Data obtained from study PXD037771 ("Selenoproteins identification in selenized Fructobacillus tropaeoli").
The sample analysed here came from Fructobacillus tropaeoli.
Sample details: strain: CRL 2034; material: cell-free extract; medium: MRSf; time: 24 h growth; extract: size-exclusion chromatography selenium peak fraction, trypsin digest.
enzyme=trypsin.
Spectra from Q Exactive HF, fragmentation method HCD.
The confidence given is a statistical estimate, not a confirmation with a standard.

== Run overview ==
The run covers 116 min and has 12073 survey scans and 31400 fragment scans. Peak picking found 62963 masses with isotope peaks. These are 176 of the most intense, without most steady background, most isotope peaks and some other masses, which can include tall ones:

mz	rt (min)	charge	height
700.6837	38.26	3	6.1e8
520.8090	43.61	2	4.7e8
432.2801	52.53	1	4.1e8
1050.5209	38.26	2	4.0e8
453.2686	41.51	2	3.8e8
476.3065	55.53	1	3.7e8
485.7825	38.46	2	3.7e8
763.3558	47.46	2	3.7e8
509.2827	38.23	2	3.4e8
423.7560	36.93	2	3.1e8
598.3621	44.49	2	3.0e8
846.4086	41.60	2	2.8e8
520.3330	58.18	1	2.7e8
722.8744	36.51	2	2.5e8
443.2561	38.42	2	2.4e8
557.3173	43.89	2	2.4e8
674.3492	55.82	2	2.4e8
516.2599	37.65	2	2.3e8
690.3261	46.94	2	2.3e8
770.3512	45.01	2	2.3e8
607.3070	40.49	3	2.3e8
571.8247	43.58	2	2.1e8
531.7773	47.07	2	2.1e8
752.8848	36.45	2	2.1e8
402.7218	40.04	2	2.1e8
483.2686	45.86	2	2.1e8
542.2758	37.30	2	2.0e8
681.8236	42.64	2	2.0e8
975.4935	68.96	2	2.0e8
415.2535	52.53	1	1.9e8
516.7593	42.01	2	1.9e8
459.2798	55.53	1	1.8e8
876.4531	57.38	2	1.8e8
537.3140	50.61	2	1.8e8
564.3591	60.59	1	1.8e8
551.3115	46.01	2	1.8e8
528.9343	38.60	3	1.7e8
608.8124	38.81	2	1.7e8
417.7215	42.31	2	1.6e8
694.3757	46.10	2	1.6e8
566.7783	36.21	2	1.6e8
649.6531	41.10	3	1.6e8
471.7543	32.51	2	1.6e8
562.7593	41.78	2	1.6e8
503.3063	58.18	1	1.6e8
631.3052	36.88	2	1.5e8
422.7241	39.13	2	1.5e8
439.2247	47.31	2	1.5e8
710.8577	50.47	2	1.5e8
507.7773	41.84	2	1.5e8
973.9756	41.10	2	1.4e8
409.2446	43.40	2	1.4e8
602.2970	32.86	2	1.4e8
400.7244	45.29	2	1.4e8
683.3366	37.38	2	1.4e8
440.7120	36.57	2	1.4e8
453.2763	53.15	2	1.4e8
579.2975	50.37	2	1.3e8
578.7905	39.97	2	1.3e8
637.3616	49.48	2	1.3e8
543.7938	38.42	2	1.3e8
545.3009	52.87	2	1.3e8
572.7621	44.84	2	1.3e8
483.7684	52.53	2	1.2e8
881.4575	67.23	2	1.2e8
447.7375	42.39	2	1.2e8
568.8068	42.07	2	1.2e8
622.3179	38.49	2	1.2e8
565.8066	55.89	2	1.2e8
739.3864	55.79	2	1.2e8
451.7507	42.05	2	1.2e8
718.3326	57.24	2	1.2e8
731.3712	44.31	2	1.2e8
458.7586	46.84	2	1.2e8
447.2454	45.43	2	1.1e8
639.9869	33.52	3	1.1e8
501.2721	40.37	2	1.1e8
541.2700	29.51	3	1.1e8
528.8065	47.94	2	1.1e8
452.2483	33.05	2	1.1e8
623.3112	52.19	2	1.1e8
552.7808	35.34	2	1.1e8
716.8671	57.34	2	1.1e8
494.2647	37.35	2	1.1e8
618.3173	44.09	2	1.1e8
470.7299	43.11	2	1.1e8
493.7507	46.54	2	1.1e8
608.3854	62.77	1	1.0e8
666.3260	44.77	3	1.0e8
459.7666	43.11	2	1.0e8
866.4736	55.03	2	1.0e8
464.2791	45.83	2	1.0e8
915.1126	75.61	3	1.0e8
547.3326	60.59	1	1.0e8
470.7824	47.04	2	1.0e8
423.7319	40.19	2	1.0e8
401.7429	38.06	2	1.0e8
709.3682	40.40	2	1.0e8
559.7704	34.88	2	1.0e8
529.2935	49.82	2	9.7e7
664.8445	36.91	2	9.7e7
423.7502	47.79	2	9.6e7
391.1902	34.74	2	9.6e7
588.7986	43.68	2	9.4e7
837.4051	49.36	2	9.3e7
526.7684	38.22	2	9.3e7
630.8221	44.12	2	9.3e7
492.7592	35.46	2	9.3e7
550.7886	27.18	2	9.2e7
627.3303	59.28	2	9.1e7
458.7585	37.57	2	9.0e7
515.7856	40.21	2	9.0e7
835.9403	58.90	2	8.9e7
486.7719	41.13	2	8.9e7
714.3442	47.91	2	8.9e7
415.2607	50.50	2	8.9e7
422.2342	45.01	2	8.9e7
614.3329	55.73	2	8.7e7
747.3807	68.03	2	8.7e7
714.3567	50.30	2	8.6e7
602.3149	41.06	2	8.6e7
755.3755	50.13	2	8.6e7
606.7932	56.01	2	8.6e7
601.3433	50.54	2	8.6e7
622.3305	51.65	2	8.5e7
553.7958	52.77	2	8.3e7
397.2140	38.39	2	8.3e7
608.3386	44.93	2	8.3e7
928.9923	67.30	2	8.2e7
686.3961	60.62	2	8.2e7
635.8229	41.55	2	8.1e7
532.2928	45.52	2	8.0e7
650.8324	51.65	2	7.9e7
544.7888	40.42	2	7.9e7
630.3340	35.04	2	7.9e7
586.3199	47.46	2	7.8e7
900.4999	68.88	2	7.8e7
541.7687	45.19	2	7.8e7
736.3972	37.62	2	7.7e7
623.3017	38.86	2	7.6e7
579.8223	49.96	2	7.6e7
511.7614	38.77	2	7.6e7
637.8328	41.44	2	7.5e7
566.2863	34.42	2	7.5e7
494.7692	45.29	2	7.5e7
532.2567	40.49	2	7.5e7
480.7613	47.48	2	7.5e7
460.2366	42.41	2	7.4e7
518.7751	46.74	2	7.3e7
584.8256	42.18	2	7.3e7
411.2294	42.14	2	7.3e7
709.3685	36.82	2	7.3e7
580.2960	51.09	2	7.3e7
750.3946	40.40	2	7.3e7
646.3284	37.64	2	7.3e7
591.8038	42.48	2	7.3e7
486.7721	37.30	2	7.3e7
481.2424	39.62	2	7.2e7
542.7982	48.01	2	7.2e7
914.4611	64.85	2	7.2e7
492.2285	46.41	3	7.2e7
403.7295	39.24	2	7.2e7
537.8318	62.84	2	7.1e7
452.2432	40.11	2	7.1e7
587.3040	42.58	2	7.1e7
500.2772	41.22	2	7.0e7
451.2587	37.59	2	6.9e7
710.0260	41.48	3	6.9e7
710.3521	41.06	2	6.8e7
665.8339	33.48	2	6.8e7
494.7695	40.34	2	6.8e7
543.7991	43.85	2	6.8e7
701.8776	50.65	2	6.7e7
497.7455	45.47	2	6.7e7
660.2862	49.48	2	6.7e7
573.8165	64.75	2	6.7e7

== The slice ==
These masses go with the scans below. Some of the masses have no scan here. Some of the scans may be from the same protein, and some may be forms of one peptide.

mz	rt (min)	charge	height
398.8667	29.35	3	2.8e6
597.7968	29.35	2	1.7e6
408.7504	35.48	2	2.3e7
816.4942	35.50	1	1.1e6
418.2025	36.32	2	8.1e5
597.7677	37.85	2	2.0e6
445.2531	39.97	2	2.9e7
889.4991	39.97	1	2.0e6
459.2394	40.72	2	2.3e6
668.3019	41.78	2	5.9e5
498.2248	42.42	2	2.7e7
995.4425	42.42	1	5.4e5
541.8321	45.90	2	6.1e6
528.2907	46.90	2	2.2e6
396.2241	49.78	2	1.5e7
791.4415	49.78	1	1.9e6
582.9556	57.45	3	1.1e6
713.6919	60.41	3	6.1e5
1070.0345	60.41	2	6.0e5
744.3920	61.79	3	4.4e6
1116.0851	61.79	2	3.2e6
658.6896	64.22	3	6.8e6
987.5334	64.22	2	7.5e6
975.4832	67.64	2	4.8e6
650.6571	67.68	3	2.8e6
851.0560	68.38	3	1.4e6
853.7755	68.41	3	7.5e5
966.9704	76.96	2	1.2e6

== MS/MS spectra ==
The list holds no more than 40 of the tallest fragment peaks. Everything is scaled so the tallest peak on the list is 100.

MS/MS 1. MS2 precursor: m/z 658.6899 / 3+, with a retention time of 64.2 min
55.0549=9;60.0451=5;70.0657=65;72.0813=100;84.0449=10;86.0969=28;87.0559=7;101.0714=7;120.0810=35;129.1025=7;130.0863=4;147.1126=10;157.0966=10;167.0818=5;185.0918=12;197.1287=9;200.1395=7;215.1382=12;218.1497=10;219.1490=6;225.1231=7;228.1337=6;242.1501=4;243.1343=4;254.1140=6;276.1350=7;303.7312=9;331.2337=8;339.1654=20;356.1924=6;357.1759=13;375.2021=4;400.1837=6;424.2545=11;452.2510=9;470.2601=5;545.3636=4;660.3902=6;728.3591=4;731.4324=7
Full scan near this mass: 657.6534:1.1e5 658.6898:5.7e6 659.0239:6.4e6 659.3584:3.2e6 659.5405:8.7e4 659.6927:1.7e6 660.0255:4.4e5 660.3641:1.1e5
Annotated peaks:
60.05: imm(S)
70.07: imm(P)
72.08: imm(V)
84.04: imm(E-H2O)
86.10: imm(L/I)
87.06: imm(N)
101.07: imm(Q)
120.08: imm(F)
129.10: y1-H2O
130.09: y1-NH3
147.11: y1
157.10: internal PS-CO
167.08: internal PS-H2O
185.09: internal PS
197.13: internal VP
200.14: y2-H2O
215.14: a2
218.15: y2
225.12: b2-H2O
228.13: internal LN
242.15: internal IQ
243.13: b2
276.14: internal QF
331.23: y3
339.17: b3-H2O
356.19: internal NIQ
357.18: b3
375.20: internal QFV
400.18: internal PSSQ
452.25: b4-H2O
470.26: b4
545.36: y5
660.39: y6
728.36: b6-NH3
731.43: y7
Match: ELNIQFVPSSQADTILAK
Confidence: 99%

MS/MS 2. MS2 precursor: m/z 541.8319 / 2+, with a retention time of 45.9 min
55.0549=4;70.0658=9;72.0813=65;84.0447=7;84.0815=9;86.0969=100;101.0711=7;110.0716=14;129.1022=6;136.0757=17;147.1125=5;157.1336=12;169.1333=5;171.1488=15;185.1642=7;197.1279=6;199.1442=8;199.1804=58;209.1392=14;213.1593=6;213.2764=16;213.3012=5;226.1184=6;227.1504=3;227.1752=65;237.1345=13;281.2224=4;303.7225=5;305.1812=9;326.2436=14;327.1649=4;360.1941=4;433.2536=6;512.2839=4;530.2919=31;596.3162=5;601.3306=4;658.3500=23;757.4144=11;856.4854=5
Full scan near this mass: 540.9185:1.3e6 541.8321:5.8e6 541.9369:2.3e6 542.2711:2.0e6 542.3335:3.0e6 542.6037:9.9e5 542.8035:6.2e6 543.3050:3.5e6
Annotated peaks:
70.07: imm(P)
72.08: imm(V)
84.04: imm(Q-NH3)
84.08: imm(K-NH3)
86.10: imm(L/I)
101.07: imm(Q)
129.10: y1-H2O
147.11: y1
171.15: internal VV-CO
185.16: internal LV-CO
199.14: internal VV
199.18: a2
213.16: internal LV
226.12: internal PQ
227.18: b2
305.18: y3
326.24: b3
327.16: internal PQT
512.28: y5-H2O
530.29: y5
601.33: y6
658.35: y7
757.41: y8
856.49: y9
Match: ILVVGAPQTGK
Confidence: 99%

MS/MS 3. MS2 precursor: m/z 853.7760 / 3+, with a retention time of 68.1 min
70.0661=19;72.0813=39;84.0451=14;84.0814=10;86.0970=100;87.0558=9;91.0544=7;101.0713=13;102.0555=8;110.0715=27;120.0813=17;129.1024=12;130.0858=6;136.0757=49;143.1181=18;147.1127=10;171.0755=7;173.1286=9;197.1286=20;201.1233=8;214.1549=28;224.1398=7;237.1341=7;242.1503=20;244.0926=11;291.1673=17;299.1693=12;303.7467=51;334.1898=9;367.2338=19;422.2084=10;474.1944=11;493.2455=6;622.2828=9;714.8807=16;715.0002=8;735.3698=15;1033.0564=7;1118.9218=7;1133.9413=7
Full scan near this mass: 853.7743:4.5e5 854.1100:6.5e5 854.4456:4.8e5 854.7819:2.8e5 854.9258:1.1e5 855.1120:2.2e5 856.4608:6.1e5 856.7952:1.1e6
Annotated peaks:
70.07: imm(P)
72.08: imm(V)
84.05: imm(E-H2O)
84.08: imm(K-NH3)
86.10: imm(L/I)
87.06: imm(N)
101.07: a1
102.06: imm(E)
110.07: imm(H)
129.10: y1-H2O
130.09: y1-NH3
136.08: imm(Y)
147.11: y1
173.13: internal SI-CO
197.13: internal PV
201.12: internal SI
214.15: a2
224.14: b2-H2O
237.13: internal VH
242.15: b2
291.17: y3
299.17: b3
334.19: internal PVH
367.23: internal GIPV
422.21: y4
493.25: y5
622.28: y6
735.37: y7
Match: QLGIPVHVSISTDYNTVIEAMGSK
Confidence: 90%

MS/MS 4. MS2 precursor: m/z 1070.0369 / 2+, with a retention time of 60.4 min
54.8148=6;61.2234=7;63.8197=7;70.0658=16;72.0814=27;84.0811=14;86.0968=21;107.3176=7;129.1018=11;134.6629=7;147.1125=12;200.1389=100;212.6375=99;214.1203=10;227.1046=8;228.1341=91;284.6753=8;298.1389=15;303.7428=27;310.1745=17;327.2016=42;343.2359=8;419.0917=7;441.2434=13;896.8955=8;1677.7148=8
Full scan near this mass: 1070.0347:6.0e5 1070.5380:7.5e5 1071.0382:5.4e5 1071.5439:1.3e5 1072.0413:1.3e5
Annotated peaks:
70.07: imm(P)
72.08: imm(V)
84.08: imm(K-NH3)
86.10: imm(L/I)
129.10: y1-H2O
147.11: y1
200.14: a2
228.13: b2
298.14: internal PEA
310.17: y2
327.20: b3
441.24: b4
Match: NIVNPEAQITLYTGEADYK
Confidence: 90%

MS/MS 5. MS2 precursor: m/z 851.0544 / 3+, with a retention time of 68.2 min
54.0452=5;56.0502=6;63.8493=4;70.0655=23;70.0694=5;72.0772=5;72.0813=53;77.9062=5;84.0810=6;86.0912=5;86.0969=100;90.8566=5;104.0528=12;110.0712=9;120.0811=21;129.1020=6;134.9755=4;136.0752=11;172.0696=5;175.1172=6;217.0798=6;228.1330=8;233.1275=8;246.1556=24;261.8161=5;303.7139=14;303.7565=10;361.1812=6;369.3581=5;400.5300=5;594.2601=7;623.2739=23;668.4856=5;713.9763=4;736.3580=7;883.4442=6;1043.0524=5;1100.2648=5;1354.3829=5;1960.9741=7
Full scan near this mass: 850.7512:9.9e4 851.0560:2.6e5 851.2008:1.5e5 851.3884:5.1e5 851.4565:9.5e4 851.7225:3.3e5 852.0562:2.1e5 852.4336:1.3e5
Annotated peaks:
72.08: imm(V)
86.10: imm(L/I)
104.05: imm(M)
110.07: imm(H)
120.08: imm(F)
172.07: internal NG
175.12: y1
217.08: internal DT
228.13: internal LN
246.16: y2
361.18: y3
594.26: b6
623.27: y5
736.36: y6
Match: GHDQGVMSVLNGDTDAAFIFDDAR
Confidence: 90%

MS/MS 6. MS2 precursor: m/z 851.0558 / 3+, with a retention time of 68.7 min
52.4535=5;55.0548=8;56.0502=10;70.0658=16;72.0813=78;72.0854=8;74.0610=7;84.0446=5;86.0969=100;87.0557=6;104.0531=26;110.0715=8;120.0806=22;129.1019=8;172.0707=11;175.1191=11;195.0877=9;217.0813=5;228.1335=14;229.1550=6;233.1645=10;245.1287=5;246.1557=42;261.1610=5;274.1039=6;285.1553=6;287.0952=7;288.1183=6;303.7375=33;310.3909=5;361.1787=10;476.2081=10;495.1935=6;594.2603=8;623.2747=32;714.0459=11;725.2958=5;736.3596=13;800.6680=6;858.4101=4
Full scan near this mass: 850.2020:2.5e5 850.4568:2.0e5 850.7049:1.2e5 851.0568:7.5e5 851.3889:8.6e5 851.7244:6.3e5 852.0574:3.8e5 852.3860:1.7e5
The same precursor as scan 5 and at about the same time. The peaks in common include that scan's b6, y1, y2, y3, y5 and y6.
Annotated peaks:
72.08: imm(V)
74.06: imm(T)
84.04: imm(Q-NH3)
86.10: imm(L/I)
87.06: imm(N)
104.05: imm(M)
110.07: imm(H)
120.08: imm(F)
172.07: internal NG
175.12: y1
195.09: b2
217.08: internal DT
228.13: internal LN
233.16: internal FI-CO
246.16: y2
261.16: internal FI
274.10: internal GDT
285.16: internal QGV
287.10: internal NGD
288.12: internal TDA
361.18: y3
476.21: y4
495.19: b5
594.26: b6
623.27: y5
725.30: b7
736.36: y6
Match: GHDQGVMSVLNGDTDAAFIFDDAR
Confidence: 90%

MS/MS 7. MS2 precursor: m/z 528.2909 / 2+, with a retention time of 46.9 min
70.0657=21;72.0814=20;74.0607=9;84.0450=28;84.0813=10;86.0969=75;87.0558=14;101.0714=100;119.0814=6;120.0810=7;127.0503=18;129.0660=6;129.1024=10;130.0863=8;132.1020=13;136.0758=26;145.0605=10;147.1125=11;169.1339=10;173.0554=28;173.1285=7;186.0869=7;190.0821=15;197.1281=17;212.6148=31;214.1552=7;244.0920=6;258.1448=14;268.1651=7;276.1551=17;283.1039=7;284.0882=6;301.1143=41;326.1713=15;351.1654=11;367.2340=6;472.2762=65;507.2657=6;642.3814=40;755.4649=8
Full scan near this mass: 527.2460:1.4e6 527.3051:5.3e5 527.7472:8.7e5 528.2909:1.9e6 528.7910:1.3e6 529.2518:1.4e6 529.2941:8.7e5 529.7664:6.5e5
Annotated peaks:
70.07: imm(P)
72.08: imm(V)
84.05: imm(E-H2O)
84.08: imm(K-NH3)
86.10: imm(L/I)
101.07: imm(Q)
129.10: y1-H2O
130.09: y1-NH3
145.06: a2
147.11: y1
169.13: internal PV-CO
173.06: b2
197.13: internal PV
244.09: internal DQ
258.14: y2-H2O
268.17: internal GLP
276.16: y2
283.10: b3-H2O
284.09: b3-NH3
301.11: b3
326.17: internal PVE
367.23: internal GLPV
472.28: y4
642.38: y6
755.46: y7
Match: GDQIGLPVEK
Confidence: 99%

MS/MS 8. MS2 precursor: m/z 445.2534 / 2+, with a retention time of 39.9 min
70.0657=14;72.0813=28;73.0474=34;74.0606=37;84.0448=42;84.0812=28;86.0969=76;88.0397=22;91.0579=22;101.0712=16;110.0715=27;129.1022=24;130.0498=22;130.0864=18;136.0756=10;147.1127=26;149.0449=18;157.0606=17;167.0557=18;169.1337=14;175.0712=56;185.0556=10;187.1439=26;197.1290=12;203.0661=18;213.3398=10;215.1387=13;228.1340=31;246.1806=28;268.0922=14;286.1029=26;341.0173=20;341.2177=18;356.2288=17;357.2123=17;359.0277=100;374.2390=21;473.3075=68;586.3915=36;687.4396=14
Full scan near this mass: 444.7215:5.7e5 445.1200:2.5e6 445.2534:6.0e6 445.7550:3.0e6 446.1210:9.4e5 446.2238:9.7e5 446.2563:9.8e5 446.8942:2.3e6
Annotated peaks:
72.08: imm(V)
74.06: imm(T)
84.04: imm(Q-NH3)
84.08: imm(K-NH3)
86.10: imm(L/I)
88.04: a1
101.07: imm(Q)
129.10: y1-H2O
130.09: y1-NH3
147.11: y1
175.07: a2
185.06: b2-H2O
187.14: internal TL-CO
197.13: internal TL-H2O
203.07: b2
215.14: internal TL
228.13: internal VQ
246.18: y2
286.10: b3-H2O
341.22: internal LVQ
356.23: y3-H2O
357.21: y3-NH3
374.24: y3
473.31: y4
586.39: y5
687.44: y6
Match: DSTLVQVK
Confidence: 99%

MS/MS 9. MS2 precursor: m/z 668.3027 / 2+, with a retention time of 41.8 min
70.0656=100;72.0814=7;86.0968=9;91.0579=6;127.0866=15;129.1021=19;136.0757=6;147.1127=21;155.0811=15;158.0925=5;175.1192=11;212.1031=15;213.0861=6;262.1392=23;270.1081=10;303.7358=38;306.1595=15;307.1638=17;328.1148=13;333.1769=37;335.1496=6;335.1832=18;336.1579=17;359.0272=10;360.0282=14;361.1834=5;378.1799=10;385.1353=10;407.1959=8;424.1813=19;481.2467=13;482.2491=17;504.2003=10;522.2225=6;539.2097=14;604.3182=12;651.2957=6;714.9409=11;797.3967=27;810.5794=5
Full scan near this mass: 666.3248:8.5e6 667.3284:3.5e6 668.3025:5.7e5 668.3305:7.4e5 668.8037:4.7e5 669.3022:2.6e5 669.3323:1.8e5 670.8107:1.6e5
Annotated peaks:
70.07: imm(P)
127.09: a2
136.08: imm(Y)
155.08: b2
158.09: y1-NH3
175.12: y1
212.10: b3
270.11: internal GPD
328.11: internal PDD
385.14: internal GPDD
424.18: b5
539.21: b6
797.40: y7
Match: PGGPDDPAGYYAR
Confidence: 70%

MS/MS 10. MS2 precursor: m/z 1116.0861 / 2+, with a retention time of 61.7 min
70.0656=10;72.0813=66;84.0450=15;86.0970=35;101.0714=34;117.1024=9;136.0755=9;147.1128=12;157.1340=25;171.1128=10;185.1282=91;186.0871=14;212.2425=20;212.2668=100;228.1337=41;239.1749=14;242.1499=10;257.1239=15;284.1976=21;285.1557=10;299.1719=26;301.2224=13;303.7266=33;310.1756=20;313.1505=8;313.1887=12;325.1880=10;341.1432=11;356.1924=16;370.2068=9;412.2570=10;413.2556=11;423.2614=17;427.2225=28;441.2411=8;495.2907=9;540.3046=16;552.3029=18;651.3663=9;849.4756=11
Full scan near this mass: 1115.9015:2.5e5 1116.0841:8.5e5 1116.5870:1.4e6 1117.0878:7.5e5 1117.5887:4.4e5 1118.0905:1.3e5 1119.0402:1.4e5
Annotated peaks:
70.07: imm(P)
72.08: imm(V)
84.05: imm(E-H2O)
86.10: imm(L/I)
101.07: imm(Q)
136.08: imm(Y)
147.11: y1
157.13: a2
171.11: internal AV
185.13: b2
186.09: internal QG
228.13: internal VQ
257.12: internal QGA
284.20: b3
285.16: internal VQG
299.17: internal AVQ
310.18: y2
356.19: internal AVQG
412.26: b4
423.26: y3
540.30: b6
552.30: y4
651.37: y5
849.48: y7
Match: IAVQGATSSAGYIYPTVELYK
Confidence: 99%

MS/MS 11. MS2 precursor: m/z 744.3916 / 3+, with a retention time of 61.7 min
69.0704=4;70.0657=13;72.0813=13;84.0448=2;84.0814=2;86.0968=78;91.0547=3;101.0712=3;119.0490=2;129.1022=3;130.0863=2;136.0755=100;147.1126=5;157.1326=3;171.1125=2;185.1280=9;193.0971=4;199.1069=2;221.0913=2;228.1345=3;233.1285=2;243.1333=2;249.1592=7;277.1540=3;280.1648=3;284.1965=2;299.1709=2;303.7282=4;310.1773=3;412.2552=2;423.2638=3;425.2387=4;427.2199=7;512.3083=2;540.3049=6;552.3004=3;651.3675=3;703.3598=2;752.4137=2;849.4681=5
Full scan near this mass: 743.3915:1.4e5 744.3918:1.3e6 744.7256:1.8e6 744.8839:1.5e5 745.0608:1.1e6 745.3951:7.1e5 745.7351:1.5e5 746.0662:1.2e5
Same neutral mass as scan 10, at another charge and at about the same time. The peaks in common include that scan's b4, b6, y1, y2, y3, y4, y5 and y7.
Annotated peaks:
70.07: imm(P)
72.08: imm(V)
84.04: imm(E-H2O)
84.08: imm(K-NH3)
86.10: imm(L/I)
101.07: imm(Q)
129.10: y1-H2O
130.09: y1-NH3
136.08: imm(Y)
147.11: y1
157.13: a2
171.11: internal AV
185.13: b2
193.10: internal GY-CO
199.11: internal PT
221.09: internal GY
228.13: internal VQ
243.13: internal EL
249.16: internal YI-CO
277.15: internal YI
284.20: b3
299.17: internal AVQ
310.18: y2
412.26: b4
423.26: y3
425.24: y7(2+)
427.22: internal PTVE
540.30: b6
552.30: y4
651.37: y5
703.36: internal PTVELY
752.41: y6
849.47: y7
Match: IAVQGATSSAGYIYPTVELYK
Confidence: 99%

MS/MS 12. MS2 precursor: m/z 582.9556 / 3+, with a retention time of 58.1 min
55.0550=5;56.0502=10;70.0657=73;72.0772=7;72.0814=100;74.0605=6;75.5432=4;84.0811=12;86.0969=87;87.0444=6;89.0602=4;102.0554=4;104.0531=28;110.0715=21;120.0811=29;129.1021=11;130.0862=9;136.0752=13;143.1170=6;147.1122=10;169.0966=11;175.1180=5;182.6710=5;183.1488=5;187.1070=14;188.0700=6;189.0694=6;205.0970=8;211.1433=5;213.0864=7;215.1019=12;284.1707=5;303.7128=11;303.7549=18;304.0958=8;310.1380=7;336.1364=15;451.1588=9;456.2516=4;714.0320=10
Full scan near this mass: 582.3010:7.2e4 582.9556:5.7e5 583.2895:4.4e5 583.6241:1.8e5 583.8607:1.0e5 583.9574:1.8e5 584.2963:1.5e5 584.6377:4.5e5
Annotated peaks:
70.07: imm(P)
72.08: imm(V)
74.06: y1(2+)
84.08: imm(K-NH3)
86.10: imm(L/I)
104.05: imm(M)
110.07: imm(H)
120.08: imm(F)
129.10: y1-H2O
130.09: y1-NH3
136.08: imm(Y)
147.11: y1
183.15: internal LP-CO
187.11: a2
189.07: internal MG
205.10: internal GF
211.14: internal LP
213.09: internal PD
215.10: b2
284.17: y2
304.10: internal DMG
310.14: internal PPD
336.14: internal MGF
456.25: y4
Match: VDMGFLPPDGYVTAHK
Confidence: 85%

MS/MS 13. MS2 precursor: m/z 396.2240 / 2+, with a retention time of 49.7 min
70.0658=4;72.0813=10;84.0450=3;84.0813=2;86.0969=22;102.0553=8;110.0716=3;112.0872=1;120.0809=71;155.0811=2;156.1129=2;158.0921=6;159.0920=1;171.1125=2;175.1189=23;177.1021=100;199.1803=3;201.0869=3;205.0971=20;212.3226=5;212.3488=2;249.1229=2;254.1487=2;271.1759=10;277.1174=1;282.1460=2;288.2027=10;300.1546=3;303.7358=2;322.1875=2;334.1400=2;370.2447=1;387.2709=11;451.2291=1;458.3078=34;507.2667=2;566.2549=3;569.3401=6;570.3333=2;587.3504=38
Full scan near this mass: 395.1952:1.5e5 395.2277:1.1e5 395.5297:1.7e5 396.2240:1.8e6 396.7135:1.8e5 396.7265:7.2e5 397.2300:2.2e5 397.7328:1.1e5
Annotated peaks:
72.08: imm(V)
84.05: imm(E-H2O)
86.10: imm(L/I)
102.06: imm(E)
112.09: imm(R-NH3)
120.08: imm(F)
158.09: y1-NH3
171.11: internal AV
175.12: y1
177.10: a2
201.09: internal EA
205.10: b2
249.12: internal FE-CO
271.18: y2-NH3
277.12: internal FE
282.15: internal EAV-H2O
288.20: y2
300.15: internal EAV
334.14: b3
370.24: y3-NH3
387.27: y3
458.31: y4
569.34: y5-H2O
587.35: y5
Match: GFEAVLR
Confidence: 99%

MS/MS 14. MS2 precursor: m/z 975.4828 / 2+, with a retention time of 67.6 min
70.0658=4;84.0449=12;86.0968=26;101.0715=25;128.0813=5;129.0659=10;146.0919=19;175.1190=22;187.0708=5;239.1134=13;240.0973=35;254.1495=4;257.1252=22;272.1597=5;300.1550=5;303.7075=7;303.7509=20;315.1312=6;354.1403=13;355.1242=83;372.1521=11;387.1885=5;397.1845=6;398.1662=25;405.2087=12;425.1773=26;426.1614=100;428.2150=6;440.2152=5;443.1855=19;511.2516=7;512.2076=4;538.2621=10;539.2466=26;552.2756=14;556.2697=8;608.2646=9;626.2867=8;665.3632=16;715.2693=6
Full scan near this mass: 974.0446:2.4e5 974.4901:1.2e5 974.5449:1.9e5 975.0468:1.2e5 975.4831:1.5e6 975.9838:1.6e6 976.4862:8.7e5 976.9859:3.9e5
Annotated peaks:
84.04: imm(E-H2O)
86.10: imm(L/I)
101.07: a1
129.07: internal GA
175.12: y1
187.07: internal DA
239.11: b2-H2O
240.10: b2-NH3
254.15: internal ALS-H2O
257.13: b2
272.16: internal ALS
300.16: internal DAL
315.13: internal QDA
354.14: b3-H2O
355.12: b3-NH3
372.15: b3
387.19: internal DALS
405.21: y3
425.18: b4-H2O
426.16: b4-NH3
428.22: internal QDAL
443.19: b4
538.26: b5-H2O
539.25: b5-NH3
552.28: y4
556.27: b5
626.29: b6-NH3
665.36: y5
Match: QQDALSALSGGAADLFTER
Confidence: 90%

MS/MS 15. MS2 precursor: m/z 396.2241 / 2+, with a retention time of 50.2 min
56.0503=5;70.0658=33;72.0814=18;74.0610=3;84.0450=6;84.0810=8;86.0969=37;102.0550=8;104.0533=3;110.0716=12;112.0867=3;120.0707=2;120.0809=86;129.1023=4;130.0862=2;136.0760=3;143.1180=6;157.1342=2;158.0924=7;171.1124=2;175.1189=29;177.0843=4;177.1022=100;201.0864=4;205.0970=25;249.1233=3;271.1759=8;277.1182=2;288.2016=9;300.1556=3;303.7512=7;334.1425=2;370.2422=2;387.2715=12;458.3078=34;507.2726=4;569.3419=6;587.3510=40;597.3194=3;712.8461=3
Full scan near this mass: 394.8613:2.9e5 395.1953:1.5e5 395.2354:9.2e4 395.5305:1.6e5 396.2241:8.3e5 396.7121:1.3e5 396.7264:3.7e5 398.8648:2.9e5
Same precursor as scan 13. The peaks in common include that scan's b2, b3, y1, y2, y3, y4 and y5.
Annotated peaks:
72.08: imm(V)
84.05: imm(E-H2O)
86.10: imm(L/I)
102.06: imm(E)
112.09: imm(R-NH3)
120.08: imm(F)
143.12: internal AV-CO
158.09: y1-NH3
171.11: internal AV
175.12: y1
177.10: a2
201.09: internal EA
205.10: b2
249.12: internal FE-CO
271.18: y2-NH3
277.12: internal FE
288.20: y2
300.16: internal EAV
334.14: b3
370.24: y3-NH3
387.27: y3
458.31: y4
569.34: y5-H2O
587.35: y5
Match: GFEAVLR
Confidence: 99%

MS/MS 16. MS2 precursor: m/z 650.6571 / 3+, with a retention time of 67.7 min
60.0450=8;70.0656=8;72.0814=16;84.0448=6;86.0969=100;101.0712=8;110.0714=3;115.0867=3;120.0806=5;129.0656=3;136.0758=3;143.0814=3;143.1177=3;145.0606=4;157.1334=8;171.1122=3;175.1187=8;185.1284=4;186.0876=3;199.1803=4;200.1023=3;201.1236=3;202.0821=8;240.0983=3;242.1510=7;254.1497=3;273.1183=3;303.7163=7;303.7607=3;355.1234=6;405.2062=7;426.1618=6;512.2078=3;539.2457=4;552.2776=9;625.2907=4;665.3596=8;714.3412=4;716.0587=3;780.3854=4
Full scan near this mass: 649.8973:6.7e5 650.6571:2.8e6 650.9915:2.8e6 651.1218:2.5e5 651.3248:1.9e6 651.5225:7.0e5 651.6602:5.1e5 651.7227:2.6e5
The same neutral mass as scan 14, in a different charge state and at about the same time. Shared peaks include that scan's y1, y3, y4 and y5.
Annotated peaks:
60.05: imm(S)
84.04: imm(E-H2O)
86.10: imm(L/I)
101.07: a1
115.09: internal AA-CO
120.08: imm(F)
129.07: internal GA
143.08: internal AA
145.06: internal SG
157.13: internal AL-CO
175.12: y1
185.13: internal AL
186.09: internal GGA
200.10: internal GAA
201.12: internal LS
202.08: internal SGG
240.10: b2-NH3
273.12: internal SGGA
355.12: b3-NH3
405.21: y3
426.16: b4-NH3
539.25: b5-NH3
552.28: y4
625.29: b6-H2O
665.36: y5
714.34: b7
780.39: y6
Match: QQDALSALSGGAADLFTER
Confidence: 90%

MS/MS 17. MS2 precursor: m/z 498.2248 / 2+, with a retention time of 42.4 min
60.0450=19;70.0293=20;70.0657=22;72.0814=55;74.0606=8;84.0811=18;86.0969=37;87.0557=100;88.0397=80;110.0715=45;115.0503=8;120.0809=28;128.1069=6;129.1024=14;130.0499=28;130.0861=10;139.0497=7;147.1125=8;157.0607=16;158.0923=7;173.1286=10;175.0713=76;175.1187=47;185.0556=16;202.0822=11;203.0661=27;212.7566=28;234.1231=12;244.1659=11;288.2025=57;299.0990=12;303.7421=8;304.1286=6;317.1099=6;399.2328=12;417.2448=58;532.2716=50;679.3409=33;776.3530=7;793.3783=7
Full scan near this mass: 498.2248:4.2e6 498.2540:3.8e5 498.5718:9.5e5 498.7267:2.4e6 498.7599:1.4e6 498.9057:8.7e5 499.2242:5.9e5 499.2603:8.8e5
Annotated peaks:
60.05: imm(S)
86.10: imm(L/I)
87.06: imm(N)
88.04: a1
120.08: imm(F)
158.09: y1-NH3
175.07: a2
175.12: y1
185.06: b2-H2O
202.08: internal SN
203.07: b2
288.20: y2
299.10: b3-H2O
317.11: b3
399.23: y3-H2O
417.24: y3
532.27: y4
679.34: y5
776.35: y6-NH3
793.38: y6
Match: DSNFDEIR
Confidence: 99%

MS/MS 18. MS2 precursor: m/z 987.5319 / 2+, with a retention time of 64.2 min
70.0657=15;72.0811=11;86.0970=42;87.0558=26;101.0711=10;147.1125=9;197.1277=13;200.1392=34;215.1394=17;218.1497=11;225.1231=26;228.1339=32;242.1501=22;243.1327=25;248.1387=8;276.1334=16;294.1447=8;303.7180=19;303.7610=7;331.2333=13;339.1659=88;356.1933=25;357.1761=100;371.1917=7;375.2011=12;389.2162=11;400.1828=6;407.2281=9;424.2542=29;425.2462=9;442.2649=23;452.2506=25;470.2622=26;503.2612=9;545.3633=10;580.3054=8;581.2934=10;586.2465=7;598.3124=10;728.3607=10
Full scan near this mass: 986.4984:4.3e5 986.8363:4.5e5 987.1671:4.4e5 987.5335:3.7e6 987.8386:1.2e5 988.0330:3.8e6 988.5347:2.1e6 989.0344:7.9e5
Same neutral mass as scan 1, in a different charge state and at about the same time. Recurring here: that scan's b2, b3, b4, y1, y2, y3 and y5.
Annotated peaks:
70.07: imm(P)
72.08: imm(V)
86.10: imm(L/I)
87.06: imm(N)
101.07: imm(Q)
147.11: y1
197.13: internal VP
200.14: y2-H2O
215.14: a2
218.15: y2
225.12: b2-H2O
228.13: internal LN
242.15: internal IQ
243.13: b2
248.14: internal QF-CO
276.13: internal QF
331.23: y3
339.17: b3-H2O
356.19: internal NIQ
357.18: b3
371.19: internal VPSS
375.20: internal QFV
389.22: internal IQF
400.18: internal PSSQ
442.26: a4
452.25: b4-H2O
470.26: b4
503.26: internal NIQF
545.36: y5
580.31: b5-H2O
581.29: b5-NH3
586.25: internal PSSQAD
598.31: b5
728.36: b6-NH3
Match: ELNIQFVPSSQADTILAK
Confidence: 90%

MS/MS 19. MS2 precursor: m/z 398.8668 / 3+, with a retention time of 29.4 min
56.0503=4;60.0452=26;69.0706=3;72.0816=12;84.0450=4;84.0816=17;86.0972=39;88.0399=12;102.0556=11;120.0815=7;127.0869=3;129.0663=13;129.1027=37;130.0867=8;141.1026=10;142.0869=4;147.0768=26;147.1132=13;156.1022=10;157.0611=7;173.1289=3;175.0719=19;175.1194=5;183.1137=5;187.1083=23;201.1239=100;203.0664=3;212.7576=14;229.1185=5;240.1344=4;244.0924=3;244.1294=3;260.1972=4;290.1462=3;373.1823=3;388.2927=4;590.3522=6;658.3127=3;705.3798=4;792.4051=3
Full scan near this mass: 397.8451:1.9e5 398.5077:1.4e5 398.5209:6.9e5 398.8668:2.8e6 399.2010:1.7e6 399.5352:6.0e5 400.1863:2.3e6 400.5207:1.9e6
Annotated peaks:
60.05: imm(S)
84.08: imm(K-NH3)
86.10: imm(L/I)
88.04: a1
129.10: y1-H2O
130.09: y1-NH3
147.08: internal SS-CO
147.11: y1
157.06: internal SS-H2O
175.07: internal SS
201.12: a2
203.07: internal SD
229.12: b2
244.13: internal DK
260.20: y2
388.29: y3
590.35: y5
705.38: y6
792.41: y7
Match: DISSSDSDKIK
Confidence: 99%

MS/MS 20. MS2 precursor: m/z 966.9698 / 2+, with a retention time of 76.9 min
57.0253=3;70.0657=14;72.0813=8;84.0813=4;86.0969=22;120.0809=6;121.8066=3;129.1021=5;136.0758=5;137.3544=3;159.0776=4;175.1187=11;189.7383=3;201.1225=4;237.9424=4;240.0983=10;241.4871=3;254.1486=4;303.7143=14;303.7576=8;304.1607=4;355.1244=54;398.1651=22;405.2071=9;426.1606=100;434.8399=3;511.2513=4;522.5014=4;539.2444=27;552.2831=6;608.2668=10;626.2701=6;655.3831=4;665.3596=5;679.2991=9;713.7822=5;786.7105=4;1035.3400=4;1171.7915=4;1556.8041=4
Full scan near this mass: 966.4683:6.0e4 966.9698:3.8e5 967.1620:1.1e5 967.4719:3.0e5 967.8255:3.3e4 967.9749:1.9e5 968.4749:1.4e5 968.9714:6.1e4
Relative to scan 16, this peptide measures about 17.02 Da lighter. The peaks in common include that scan's y1, y3 and y5.
Annotated peaks:
86.10: imm(L/I)
120.08: imm(F)
159.08: internal SA
175.12: y1
201.12: internal LS
240.10: b2
304.16: y2
355.12: b3
398.17: a4
405.21: y3
426.16: b4
511.25: a5
539.24: b5
608.27: b6-H2O
626.27: b6
665.36: y5
679.30: b7-H2O
Match: [Gln->pyro-Glu]-QQDALSALSGGAADLFTER
Confidence: 99%

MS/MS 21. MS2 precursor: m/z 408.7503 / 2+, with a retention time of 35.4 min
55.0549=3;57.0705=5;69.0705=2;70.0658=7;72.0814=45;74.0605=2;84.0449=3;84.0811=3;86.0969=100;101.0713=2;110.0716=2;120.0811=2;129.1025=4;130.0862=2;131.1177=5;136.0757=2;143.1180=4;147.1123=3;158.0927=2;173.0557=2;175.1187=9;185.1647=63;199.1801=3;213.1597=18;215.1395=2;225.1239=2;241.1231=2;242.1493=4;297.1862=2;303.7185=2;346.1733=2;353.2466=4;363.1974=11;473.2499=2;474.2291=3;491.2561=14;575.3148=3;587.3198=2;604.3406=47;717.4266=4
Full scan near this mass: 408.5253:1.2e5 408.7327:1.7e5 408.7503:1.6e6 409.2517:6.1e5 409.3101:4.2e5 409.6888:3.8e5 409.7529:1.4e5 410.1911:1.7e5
Annotated peaks:
72.08: imm(V)
74.06: imm(T)
84.04: imm(Q-NH3)
86.10: imm(L/I)
101.07: imm(Q)
158.09: y1-NH3
175.12: y1
185.16: a2
213.16: b2
242.15: internal LQ
346.17: y3-NH3
363.20: y3
473.25: y4-H2O
474.23: y4-NH3
491.26: y4
587.32: y5-NH3
604.34: y5
717.43: y6
Match: VILQSTR
Confidence: 99%

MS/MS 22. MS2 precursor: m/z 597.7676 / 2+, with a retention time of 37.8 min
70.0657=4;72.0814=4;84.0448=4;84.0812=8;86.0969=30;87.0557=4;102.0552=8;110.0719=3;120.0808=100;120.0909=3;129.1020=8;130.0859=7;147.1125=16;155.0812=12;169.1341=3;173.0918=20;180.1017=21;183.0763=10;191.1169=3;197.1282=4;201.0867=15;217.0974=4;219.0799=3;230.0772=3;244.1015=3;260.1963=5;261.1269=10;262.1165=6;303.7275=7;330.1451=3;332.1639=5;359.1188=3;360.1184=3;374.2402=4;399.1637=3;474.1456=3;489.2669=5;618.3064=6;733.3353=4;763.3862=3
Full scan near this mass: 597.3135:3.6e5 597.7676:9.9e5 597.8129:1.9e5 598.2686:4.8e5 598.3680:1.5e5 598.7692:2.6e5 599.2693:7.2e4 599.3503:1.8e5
Annotated peaks:
84.04: imm(E-H2O)
84.08: imm(K-NH3)
86.10: imm(L/I)
87.06: imm(N)
102.06: a1
120.08: imm(F)
129.10: y1-H2O
130.09: y1-NH3
147.11: y1
173.09: a2
183.08: b2-H2O
201.09: b2
230.08: internal ND
260.20: y2
262.12: internal FN
330.15: b3-H2O
359.12: internal NDE
374.24: y3
474.15: internal NDED
489.27: y4
618.31: y5
733.34: y6
Match: EAFNDEDNIK
Confidence: 99%

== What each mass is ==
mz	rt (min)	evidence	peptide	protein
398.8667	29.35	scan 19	DISSSDSDKIK	Periplasmic component (PhnD) (A0ABM9MUD6)
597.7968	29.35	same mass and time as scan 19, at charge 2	DISSSDSDKIK	Periplasmic component (PhnD) (A0ABM9MUD6)
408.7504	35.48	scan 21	VILQSTR	Periplasmic component (PhnD) (A0ABM9MUD6)
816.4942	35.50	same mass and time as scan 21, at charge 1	VILQSTR	Periplasmic component (PhnD) (A0ABM9MUD6)
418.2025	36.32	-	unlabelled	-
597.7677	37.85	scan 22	EAFNDEDNIK	nadR
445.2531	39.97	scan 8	DSTLVQVK	Periplasmic component (PhnD) (A0ABM9MUD6)
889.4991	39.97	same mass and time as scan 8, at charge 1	DSTLVQVK	Periplasmic component (PhnD) (A0ABM9MUD6)
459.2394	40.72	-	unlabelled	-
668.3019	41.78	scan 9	PGGPDDPAGYYAR (uncertain)	nadR, if the peptide is right
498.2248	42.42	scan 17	DSNFDEIR	Periplasmic component (PhnD) (A0ABM9MUD6)
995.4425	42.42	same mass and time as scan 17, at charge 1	DSNFDEIR	Periplasmic component (PhnD) (A0ABM9MUD6)
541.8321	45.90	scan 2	ILVVGAPQTGK	nadR
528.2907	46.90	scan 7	GDQIGLPVEK	nadR
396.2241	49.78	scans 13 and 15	GFEAVLR	Protein-export membrane protein SecG (A0A3F3H4A4)
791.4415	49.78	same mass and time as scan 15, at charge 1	GFEAVLR	Protein-export membrane protein SecG (A0A3F3H4A4)
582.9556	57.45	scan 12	VDMGFLPPDGYVTAHK	Periplasmic component (PhnD) (A0ABM9MUD6)
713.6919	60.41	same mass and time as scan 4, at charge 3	NIVNPEAQITLYTGEADYK	nadR
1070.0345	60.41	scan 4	NIVNPEAQITLYTGEADYK	nadR
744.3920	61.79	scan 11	IAVQGATSSAGYIYPTVELYK	Periplasmic component (PhnD) (A0ABM9MUD6)
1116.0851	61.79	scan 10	IAVQGATSSAGYIYPTVELYK	Periplasmic component (PhnD) (A0ABM9MUD6)
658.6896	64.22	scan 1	ELNIQFVPSSQADTILAK	Periplasmic component (PhnD) (A0ABM9MUD6)
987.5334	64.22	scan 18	ELNIQFVPSSQADTILAK	Periplasmic component (PhnD) (A0ABM9MUD6)
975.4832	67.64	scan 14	QQDALSALSGGAADLFTER	Protein-export membrane protein SecG (A0A3F3H4A4)
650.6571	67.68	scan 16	QQDALSALSGGAADLFTER	Protein-export membrane protein SecG (A0A3F3H4A4)
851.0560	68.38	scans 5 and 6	GHDQGVMSVLNGDTDAAFIFDDAR	Periplasmic component (PhnD) (A0ABM9MUD6)
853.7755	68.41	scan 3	QLGIPVHVSISTDYNTVIEAMGSK	Periplasmic component (PhnD) (A0ABM9MUD6)
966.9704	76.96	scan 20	[Gln->pyro-Glu]-QQDALSALSGGAADLFTER	Protein-export membrane protein SecG (A0A3F3H4A4)

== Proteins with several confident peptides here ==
- Scans 1, 3, 5, 6, 8, 10, 11, 12, 17, 18, 19 and 21: 9 peptides of Periplasmic component (PhnD) (R53137_KAKDMLNK_00803, A0ABM9MUD6). These scans cover residues 49-66, 77-100, 102-117, 123-129, 171-191, 199-230, 263-273 and 303-310 of its 320 residues.
- Scans 2, 4, 7 and 22: 4 peptides of NAD metabolism ATPase/kinase (nadR, A0A3F3H6I5). These scans cover residues 56-65, 72-81, 111-129 and 182-192 of its 371 residues. Scan 9 may belong here too.
- Scans 13, 14, 15, 16 and 20: 2 peptides of Protein-export membrane protein SecG (FTRO_0060180, A0A3F3H4A4). These scans cover residues 27-45 and 49-55 of its 78 residues.